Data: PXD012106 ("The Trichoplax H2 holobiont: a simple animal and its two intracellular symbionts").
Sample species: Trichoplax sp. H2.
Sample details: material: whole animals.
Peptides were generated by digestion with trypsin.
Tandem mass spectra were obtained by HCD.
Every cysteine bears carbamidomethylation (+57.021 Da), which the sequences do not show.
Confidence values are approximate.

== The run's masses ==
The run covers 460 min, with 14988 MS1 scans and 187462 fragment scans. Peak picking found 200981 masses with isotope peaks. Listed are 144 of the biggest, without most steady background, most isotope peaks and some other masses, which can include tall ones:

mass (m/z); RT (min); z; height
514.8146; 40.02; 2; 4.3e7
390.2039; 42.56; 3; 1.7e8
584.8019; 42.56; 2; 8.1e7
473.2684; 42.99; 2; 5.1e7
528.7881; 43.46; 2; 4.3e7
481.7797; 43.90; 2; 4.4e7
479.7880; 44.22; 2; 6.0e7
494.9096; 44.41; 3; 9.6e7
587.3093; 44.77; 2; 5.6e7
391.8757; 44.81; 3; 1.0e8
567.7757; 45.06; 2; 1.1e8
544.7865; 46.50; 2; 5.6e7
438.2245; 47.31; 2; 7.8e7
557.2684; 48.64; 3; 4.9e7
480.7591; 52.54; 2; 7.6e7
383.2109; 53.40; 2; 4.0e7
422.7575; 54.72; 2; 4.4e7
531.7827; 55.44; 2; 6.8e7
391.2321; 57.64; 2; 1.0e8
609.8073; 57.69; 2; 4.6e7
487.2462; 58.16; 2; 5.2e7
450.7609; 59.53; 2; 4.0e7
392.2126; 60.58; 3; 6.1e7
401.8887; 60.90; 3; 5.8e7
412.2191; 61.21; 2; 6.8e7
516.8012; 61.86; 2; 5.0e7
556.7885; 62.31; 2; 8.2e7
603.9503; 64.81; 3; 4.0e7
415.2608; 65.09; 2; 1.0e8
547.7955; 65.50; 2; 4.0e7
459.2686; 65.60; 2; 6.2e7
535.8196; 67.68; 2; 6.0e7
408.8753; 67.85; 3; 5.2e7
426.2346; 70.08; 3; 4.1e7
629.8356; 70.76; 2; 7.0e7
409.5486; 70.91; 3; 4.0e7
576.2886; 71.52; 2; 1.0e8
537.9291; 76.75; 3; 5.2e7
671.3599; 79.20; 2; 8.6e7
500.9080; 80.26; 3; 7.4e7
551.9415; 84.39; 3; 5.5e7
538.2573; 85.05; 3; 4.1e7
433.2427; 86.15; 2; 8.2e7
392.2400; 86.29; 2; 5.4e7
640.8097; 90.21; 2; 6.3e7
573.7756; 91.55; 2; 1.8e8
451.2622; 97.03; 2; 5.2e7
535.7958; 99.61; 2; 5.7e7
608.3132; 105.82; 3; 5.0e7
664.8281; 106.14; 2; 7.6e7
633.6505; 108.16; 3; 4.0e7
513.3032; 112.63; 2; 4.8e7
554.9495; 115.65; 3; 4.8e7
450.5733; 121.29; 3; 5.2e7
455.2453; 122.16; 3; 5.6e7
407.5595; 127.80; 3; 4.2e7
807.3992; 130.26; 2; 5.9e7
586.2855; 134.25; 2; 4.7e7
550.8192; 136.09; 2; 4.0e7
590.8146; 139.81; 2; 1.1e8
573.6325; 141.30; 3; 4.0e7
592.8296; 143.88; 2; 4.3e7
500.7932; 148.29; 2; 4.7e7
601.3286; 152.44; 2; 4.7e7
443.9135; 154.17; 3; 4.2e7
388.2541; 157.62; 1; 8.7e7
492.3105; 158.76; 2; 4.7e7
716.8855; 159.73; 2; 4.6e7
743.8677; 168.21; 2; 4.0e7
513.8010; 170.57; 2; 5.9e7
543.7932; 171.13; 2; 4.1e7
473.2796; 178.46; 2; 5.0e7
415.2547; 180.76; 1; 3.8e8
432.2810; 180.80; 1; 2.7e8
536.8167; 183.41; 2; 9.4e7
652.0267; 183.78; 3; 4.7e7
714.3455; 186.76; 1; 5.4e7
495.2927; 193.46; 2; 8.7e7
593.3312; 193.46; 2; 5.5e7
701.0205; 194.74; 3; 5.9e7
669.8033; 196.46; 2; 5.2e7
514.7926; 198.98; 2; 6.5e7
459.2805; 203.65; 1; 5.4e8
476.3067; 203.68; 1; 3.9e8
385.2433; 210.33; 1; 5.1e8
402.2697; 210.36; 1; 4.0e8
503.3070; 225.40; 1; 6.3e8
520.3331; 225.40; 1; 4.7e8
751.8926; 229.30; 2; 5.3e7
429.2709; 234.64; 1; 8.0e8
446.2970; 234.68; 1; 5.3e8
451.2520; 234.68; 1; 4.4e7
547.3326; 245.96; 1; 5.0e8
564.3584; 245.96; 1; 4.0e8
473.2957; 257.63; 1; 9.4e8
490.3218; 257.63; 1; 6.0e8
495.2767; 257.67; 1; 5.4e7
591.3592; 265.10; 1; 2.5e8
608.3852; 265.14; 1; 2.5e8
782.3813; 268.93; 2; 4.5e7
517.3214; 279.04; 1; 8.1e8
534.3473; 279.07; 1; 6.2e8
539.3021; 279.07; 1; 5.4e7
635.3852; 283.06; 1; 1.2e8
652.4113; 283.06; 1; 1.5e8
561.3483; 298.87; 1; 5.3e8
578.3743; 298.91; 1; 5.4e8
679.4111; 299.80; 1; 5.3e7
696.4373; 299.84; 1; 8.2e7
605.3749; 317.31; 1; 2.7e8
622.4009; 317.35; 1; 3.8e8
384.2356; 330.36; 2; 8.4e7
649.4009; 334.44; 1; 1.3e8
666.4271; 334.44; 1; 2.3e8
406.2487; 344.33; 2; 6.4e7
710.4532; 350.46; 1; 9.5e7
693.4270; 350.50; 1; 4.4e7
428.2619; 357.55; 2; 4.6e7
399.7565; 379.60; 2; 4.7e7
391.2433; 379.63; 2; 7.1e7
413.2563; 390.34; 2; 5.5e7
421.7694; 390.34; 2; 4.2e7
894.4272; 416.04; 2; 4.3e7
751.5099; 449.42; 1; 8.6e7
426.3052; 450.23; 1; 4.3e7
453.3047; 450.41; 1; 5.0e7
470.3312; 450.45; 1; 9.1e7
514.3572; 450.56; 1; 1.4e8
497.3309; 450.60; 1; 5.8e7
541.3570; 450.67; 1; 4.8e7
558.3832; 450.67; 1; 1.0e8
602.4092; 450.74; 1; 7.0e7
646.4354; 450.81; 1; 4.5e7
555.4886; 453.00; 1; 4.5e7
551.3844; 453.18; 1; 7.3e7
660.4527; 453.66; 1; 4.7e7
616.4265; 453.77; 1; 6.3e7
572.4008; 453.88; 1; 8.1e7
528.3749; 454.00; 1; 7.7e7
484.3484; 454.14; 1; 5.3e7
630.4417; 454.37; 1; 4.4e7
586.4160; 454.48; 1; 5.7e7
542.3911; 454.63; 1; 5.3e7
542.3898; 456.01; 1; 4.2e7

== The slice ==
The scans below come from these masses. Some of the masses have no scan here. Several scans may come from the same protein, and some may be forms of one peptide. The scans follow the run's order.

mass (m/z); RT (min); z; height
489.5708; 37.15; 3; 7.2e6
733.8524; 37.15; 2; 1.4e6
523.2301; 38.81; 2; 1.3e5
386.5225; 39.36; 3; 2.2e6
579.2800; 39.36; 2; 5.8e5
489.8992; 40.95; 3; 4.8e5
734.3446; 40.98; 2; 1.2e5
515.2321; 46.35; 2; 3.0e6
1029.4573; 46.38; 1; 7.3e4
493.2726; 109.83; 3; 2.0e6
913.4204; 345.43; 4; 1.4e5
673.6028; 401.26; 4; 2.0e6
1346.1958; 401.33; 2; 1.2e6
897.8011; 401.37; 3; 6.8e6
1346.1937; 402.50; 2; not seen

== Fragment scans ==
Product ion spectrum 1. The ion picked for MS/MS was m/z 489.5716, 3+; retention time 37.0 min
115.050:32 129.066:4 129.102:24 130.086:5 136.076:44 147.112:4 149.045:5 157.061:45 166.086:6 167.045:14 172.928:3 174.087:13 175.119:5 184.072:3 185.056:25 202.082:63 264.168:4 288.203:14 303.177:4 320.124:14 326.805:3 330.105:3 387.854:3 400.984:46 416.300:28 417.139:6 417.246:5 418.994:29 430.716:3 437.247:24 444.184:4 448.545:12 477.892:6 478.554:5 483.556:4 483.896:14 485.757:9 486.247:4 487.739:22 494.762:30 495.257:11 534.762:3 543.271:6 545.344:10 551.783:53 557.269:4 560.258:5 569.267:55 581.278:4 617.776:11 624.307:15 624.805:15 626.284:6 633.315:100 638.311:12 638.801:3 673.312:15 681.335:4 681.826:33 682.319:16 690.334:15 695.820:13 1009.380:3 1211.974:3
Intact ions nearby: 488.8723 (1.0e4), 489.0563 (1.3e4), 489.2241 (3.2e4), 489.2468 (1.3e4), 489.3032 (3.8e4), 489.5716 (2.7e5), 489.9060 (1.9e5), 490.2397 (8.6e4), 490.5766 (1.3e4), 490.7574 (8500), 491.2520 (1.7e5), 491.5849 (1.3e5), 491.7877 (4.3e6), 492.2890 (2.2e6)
Possible peptides:
* SNYNDRGDEIRK (99%)
From: 60S ribosomal protein L7a (TRIADDRAFT_37190, B3RP05, Trichoplax adhaerens)
What each peak is:
129.102,y1-H2O
130.086,y1-NH3
136.076,imm Y
147.112,y1
174.087,a2
184.072,b2-H2O
185.056,b2-NH3
202.082,b2
264.168,y4-H2O++
416.300,y3
437.247,y7++
444.184,internal DRGD
483.896,precursor-NH3+++
485.757,y8-H2O++
486.247,y8-NH3++
494.762,y8++
543.271,y9-NH3++
545.344,y4
551.783,y9++
624.307,y10-H2O++
624.805,y10-NH3++
633.315,y10++
681.335,y11-H2O++
681.826,y11-NH3++
690.334,y11++

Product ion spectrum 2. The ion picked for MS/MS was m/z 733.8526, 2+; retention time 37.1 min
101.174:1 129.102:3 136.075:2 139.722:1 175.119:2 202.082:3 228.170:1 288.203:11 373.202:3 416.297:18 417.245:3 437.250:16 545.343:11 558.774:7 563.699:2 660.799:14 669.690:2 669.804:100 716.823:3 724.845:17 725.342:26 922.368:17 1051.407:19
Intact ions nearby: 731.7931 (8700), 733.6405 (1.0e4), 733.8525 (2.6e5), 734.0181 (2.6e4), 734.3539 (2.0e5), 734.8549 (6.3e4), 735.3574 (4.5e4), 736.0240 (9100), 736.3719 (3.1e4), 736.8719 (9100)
The same neutral mass as scan 1, in a different charge state and at about the same time. The peaks in common include that scan's b2, y3, y4 and y7++.
Possible peptides:
* SNYNDRGDEIRK (90%)
From: 60S ribosomal protein L7a (TRIADDRAFT_37190, B3RP05, Trichoplax adhaerens)
What each peak is:
129.102,y1-H2O
136.075,imm Y
202.082,b2
416.297,y3
437.250,y7++
545.343,y4
660.799,b11++
724.845,precursor-H2O++
725.342,precursor-NH3++
922.368,b8
1051.407,b9

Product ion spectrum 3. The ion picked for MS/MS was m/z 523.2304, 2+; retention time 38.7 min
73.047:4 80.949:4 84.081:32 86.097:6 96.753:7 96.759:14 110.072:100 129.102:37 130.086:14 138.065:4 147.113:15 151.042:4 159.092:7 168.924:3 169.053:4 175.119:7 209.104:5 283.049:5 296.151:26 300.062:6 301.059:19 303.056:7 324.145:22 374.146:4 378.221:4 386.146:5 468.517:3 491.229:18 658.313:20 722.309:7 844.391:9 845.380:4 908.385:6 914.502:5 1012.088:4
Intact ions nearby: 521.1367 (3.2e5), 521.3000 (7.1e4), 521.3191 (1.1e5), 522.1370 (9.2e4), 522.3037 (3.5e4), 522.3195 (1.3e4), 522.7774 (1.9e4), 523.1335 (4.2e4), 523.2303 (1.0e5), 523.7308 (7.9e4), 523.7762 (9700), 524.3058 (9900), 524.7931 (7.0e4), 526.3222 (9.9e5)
Possible peptides:
* HWGGGEM[Oxidation]GAK (90%)
From: 60S ribosomal protein L7a (TRIADDRAFT_37190, B3RP05, Trichoplax adhaerens)
What each peak is:
84.081,imm K-NH3
110.072,imm H
129.102,y1-H2O
130.086,y1-NH3
147.113,y1
159.092,imm W
296.151,a2
324.145,b2
386.146,b7++
491.229,precursor-CH4SO++
658.313,y8-CH4SO
722.309,y8
844.391,y9-CH4SO
908.385,y9

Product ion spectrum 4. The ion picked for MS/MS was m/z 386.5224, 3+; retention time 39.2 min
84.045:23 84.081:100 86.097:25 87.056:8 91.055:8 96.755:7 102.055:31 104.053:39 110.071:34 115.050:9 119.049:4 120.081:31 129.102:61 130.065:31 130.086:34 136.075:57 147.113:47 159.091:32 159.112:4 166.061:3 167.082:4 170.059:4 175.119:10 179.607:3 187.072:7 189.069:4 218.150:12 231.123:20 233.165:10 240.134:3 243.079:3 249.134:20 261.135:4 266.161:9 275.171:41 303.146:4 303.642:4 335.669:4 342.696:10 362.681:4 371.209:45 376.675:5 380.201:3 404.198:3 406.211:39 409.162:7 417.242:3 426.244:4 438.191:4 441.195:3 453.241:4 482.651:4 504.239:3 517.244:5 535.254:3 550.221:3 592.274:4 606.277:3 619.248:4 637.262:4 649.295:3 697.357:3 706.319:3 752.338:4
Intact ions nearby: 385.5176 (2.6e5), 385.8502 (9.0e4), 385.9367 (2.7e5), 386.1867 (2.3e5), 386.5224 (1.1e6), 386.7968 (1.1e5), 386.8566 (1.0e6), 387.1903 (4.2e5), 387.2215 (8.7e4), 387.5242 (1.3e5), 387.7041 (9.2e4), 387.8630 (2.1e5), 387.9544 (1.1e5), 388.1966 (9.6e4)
Possible peptides:
* KHWGGGEMGAK (99%)
From: 60S ribosomal protein L7a (TRIADDRAFT_37190, B3RP05, Trichoplax adhaerens)
What each peak is:
84.045,imm E-H2O
84.081,imm K-NH3
102.055,imm E
104.053,imm M
110.071,imm H
129.102,y1-H2O
130.086,y1-NH3
147.113,y1
159.091,imm W
218.150,y2
249.134,b2-NH3
266.161,b2
275.171,y3
303.642,b6-NH3++
376.675,b7++
406.211,y4
438.191,y9-NH3++
517.244,y5-H2O
535.254,y5
592.274,y6
606.277,b6-NH3
649.295,y7
706.319,y8

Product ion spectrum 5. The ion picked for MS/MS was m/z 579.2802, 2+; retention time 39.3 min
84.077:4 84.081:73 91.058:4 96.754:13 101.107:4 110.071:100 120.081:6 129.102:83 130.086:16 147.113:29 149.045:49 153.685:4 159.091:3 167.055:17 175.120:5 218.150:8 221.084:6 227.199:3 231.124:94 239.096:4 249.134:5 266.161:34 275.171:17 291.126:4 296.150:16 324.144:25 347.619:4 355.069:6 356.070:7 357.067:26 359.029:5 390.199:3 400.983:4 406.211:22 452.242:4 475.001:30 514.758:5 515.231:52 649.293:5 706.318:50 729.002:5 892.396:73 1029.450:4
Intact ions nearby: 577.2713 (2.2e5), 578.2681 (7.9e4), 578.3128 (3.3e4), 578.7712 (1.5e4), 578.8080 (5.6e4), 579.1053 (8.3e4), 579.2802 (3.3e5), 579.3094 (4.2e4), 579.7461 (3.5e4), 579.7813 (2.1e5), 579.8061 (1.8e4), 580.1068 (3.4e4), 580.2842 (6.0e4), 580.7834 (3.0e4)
Same neutral mass as scan 4, at another charge and at about the same time. Recurring here: scan 4's b2, y1, y2, y3, y4, y7 and y8.
Possible peptides:
* KHWGGGEMGAK (99%)
From: 60S ribosomal protein L7a (TRIADDRAFT_37190, B3RP05, Trichoplax adhaerens)
What each peak is:
84.081,imm K-NH3
101.107,a1
110.071,imm H
129.102,y1-H2O
130.086,y1-NH3
147.113,y1
159.091,imm W
218.150,y2
249.134,b2-NH3
266.161,b2
275.171,y3
296.150,internal HW-CO
324.144,internal HW
406.211,y4
452.242,b3
515.231,y10++
649.293,y7
706.318,y8
892.396,y9
1029.450,y10

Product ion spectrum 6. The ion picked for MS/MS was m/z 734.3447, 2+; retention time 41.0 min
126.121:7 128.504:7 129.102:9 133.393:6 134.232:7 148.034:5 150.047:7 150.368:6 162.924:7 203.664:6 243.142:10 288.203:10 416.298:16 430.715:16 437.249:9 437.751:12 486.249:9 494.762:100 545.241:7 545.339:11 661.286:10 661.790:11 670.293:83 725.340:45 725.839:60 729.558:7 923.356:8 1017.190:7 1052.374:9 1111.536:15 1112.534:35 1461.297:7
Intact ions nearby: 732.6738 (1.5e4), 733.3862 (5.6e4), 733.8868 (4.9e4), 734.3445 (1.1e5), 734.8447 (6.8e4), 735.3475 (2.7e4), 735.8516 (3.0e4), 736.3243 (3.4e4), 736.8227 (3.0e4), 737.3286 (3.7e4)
Against scan 1, the neutral mass is about 0.98 Da heavier. Recurring here: scan 1's y3, y4, y7++ and y8++.
Possible peptides:
* SNYN[Deamidated]DRGDEIRK (70%)
From: 60S ribosomal protein L7a (TRIADDRAFT_37190, B3RP05, Trichoplax adhaerens), if the peptide is right
What each peak is:
129.102,y1-H2O
416.298,y3
437.249,y7++
486.249,y8-NH3++
494.762,y8++
545.339,y4
661.286,b11++
661.790,b11++ iso1
725.340,precursor-H2O++
725.839,precursor-NH3++
923.356,b8

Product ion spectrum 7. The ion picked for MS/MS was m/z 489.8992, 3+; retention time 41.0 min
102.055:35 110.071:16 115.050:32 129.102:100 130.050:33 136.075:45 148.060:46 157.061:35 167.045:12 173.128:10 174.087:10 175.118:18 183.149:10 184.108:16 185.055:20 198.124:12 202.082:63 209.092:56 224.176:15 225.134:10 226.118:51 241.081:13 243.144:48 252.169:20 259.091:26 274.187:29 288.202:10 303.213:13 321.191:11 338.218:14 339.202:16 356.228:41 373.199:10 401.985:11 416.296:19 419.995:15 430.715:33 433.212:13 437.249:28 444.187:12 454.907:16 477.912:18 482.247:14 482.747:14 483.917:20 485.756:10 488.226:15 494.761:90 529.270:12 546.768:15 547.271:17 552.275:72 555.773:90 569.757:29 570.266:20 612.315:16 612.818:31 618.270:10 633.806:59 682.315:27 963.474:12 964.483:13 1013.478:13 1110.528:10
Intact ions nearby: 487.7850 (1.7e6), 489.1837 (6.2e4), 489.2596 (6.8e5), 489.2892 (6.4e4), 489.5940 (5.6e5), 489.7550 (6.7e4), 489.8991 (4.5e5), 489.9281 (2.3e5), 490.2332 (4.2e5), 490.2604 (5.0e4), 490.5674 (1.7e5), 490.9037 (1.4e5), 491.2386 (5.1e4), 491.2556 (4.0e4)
Against scan 1, the neutral mass is about 0.98 Da heavier. The peaks in common include that scan's b2, y3, y7++ and y8++. Moved by the same mass, divided by the ion's charge: scan 1's y9++ to 552.275, y10++ to 633.806.
Possible peptides:
* SNYN[Deamidated]DRGDEIRK (99%)
From: 60S ribosomal protein L7a (TRIADDRAFT_37190, B3RP05, Trichoplax adhaerens)
What each peak is:
102.055,imm E
129.102,y1-H2O
136.075,imm Y
174.087,a2
185.055,b2-NH3
202.082,b2
303.213,y2
416.296,y3
437.249,y7++
485.756,y8-H2O++
494.761,y8++
552.275,y9++
633.806,y10++
682.315,y11-NH3++

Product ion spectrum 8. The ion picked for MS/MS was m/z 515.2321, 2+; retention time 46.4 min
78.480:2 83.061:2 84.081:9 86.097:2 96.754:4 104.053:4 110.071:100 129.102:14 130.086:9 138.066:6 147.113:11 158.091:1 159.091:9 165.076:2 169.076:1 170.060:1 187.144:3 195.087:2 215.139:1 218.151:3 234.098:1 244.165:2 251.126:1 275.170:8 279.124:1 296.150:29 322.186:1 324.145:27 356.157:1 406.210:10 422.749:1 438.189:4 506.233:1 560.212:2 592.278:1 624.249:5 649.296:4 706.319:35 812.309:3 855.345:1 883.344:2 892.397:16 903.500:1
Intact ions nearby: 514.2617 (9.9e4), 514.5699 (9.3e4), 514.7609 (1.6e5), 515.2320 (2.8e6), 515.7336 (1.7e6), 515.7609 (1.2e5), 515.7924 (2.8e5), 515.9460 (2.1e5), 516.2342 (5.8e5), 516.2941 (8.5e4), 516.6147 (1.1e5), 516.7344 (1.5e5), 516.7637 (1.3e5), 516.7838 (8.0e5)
Relative to scan 3, the neutral mass is about 16.00 Da lighter. The peaks in common include that scan's b2 and y1. Moved by the same mass: that scan's y8 to 706.319, y9 to 892.397.
Possible peptides:
* HWGGGEMGAK (99%)
From: 60S ribosomal protein L7a (TRIADDRAFT_37190, B3RP05, Trichoplax adhaerens)
What each peak is:
84.081,imm K-NH3
104.053,imm M
110.071,imm H
129.102,y1-H2O
130.086,y1-NH3
147.113,y1
159.091,imm W
218.151,y2
275.170,y3
296.150,a2
324.145,b2
406.210,y4
438.189,b4
506.233,precursor-H2O++
592.278,y6
624.249,b6
649.296,y7
706.319,y8
812.309,b8
883.344,b9
892.397,y9

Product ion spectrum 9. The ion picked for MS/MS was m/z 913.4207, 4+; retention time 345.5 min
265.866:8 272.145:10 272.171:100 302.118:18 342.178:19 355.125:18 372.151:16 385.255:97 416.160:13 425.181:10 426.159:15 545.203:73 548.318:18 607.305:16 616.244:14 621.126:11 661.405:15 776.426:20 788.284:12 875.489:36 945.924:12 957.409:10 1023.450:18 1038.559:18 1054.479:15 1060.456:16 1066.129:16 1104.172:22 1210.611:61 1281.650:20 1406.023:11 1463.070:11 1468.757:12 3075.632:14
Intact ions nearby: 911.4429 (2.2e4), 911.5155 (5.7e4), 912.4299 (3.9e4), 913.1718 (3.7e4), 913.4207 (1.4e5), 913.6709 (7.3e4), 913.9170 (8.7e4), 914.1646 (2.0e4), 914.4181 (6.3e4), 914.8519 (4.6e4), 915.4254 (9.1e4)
Possible peptides: no peptide assigned

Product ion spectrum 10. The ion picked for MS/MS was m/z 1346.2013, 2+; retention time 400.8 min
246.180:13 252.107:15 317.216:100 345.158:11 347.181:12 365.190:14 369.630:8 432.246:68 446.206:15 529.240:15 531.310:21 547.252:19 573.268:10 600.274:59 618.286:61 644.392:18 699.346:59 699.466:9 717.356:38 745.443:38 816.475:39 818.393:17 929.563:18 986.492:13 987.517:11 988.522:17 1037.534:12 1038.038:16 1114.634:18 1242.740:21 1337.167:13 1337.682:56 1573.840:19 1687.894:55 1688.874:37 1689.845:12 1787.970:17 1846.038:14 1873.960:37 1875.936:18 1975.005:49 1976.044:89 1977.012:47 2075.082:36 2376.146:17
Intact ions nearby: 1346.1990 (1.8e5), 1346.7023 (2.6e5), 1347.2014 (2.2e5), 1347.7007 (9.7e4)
Possible peptides:
* TATCLAVTSVNSEDKNALATLVDAVK (99%)
From: 60S ribosomal protein L7a (TRIADDRAFT_37190, B3RP05, Trichoplax adhaerens)
What each peak is:
246.180,y2
317.216,y3
345.158,internal CLA
432.246,y4
446.206,internal ATCL
529.240,b5-H2O
531.310,y5
547.252,b5
600.274,b6-H2O
618.286,b6
644.392,y6
699.346,b7-H2O
717.356,b7
745.443,y7
816.475,y8
818.393,b8
929.563,y9
986.492,b10-H2O
1037.534,y20++
1038.038,y20++ iso1
1114.634,y11
1242.740,y12
1337.167,precursor-H2O++
1337.682,precursor-NH3++
1573.840,y15
1687.894,y16
1873.960,y18
1875.936,b18
1975.005,y19

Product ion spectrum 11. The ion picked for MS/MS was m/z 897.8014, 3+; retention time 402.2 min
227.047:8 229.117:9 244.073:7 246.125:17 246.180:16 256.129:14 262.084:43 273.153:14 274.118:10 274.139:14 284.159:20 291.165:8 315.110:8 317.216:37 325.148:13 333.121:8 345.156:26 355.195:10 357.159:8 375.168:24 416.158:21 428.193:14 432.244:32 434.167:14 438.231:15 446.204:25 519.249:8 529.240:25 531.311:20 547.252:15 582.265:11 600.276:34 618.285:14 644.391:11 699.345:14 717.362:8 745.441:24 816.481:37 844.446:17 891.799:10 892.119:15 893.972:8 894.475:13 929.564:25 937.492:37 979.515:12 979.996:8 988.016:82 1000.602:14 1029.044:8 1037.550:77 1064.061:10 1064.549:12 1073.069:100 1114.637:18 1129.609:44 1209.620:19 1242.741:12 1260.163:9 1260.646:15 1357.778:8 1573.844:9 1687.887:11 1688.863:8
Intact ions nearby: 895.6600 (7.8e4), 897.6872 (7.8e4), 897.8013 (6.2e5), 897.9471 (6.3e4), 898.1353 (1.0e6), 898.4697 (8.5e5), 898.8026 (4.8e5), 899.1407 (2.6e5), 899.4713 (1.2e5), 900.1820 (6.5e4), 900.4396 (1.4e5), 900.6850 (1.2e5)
The same neutral mass as scan 10, at another charge. Recurring here: that scan's y7, y8, y9, y11, y12, y15, y16 and y20++.
Possible peptides:
* TATCLAVTSVNSEDKNALATLVDAVK (99%)
From: 60S ribosomal protein L7a (TRIADDRAFT_37190, B3RP05, Trichoplax adhaerens)
What each peak is:
244.073,internal TC-H2O
246.180,y2
256.129,b3-H2O
262.084,internal TC
274.139,b3
315.110,internal ATC-H2O
317.216,y3
333.121,internal ATC
345.156,internal CLA
357.159,internal TCL-H2O
375.168,internal TCL
416.158,b4-H2O
432.244,y4
434.167,b4
446.204,internal ATCL
529.240,b5-H2O
531.311,y5
547.252,b5
600.276,b6-H2O
618.285,b6
644.391,y6
699.345,b7-H2O
717.362,b7
745.441,y7
816.481,y8
844.446,y16++
891.799,precursor-H2O+++
892.119,precursor-NH3+++
893.972,y17++
894.475,y17++ iso1
929.564,y9
937.492,y18++
979.515,y19-NH3++
988.016,y19++
1000.602,y10
1029.044,y20-NH3++
1037.550,y20++
1064.061,y21-H2O++
1064.549,y21-NH3++
1073.069,y21++
1114.637,y11
1129.609,y22++
1209.620,y23++
1242.741,y12
1260.163,y24++
1357.778,y13
1573.844,y15
1687.887,y16

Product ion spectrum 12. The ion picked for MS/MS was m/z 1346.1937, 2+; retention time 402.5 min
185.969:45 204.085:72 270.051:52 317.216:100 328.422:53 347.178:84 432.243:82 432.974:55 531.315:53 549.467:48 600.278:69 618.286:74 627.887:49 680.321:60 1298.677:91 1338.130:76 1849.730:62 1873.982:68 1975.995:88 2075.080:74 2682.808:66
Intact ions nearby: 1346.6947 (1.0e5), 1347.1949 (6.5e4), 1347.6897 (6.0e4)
The same neutral mass as scan 11, in a different charge state and at about the same time. The peaks in common include that scan's b6, y3, y4 and y5.
Possible peptides:
* TATCLAVTSVNSEDKNALATLVDAVK (60%)
From: 60S ribosomal protein L7a (TRIADDRAFT_37190, B3RP05, Trichoplax adhaerens), if the peptide is right
What each peak is:
317.216,y3
432.243,y4
531.315,y5
600.278,b6-H2O
618.286,b6
1873.982,y18

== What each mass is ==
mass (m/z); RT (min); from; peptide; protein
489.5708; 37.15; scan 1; SNYNDRGDEIRK; 60S ribosomal protein L7a (B3RP05)
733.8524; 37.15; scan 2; SNYNDRGDEIRK; 60S ribosomal protein L7a (B3RP05)
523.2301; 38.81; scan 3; HWGGGEM[Oxidation]GAK; 60S ribosomal protein L7a (B3RP05)
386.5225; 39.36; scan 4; KHWGGGEMGAK; 60S ribosomal protein L7a (B3RP05)
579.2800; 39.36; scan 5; KHWGGGEMGAK; 60S ribosomal protein L7a (B3RP05)
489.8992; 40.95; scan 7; SNYN[Deamidated]DRGDEIRK; 60S ribosomal protein L7a (B3RP05)
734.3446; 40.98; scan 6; SNYN[Deamidated]DRGDEIRK (uncertain); 60S ribosomal protein L7a (B3RP05), if the peptide is right
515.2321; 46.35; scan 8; HWGGGEMGAK; 60S ribosomal protein L7a (B3RP05)
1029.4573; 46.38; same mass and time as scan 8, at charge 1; HWGGGEMGAK; 60S ribosomal protein L7a (B3RP05)
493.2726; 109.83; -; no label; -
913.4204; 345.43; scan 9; no label; -
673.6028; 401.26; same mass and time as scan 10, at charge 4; TATCLAVTSVNSEDKNALATLVDAVK; 60S ribosomal protein L7a (B3RP05)
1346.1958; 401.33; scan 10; TATCLAVTSVNSEDKNALATLVDAVK; 60S ribosomal protein L7a (B3RP05)
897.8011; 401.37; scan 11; TATCLAVTSVNSEDKNALATLVDAVK; 60S ribosomal protein L7a (B3RP05)
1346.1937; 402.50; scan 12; TATCLAVTSVNSEDKNALATLVDAVK (uncertain); 60S ribosomal protein L7a (B3RP05), if the peptide is right

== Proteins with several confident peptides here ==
- Scans 1, 2, 3, 4, 5, 7, 8, 10 and 11: 4 peptides of 60S ribosomal protein L7a (TRIADDRAFT_37190, B3RP05, Trichoplax adhaerens). These scans cover residues 197-244 of its 265 residues. Scans 6 and 12 may belong here too.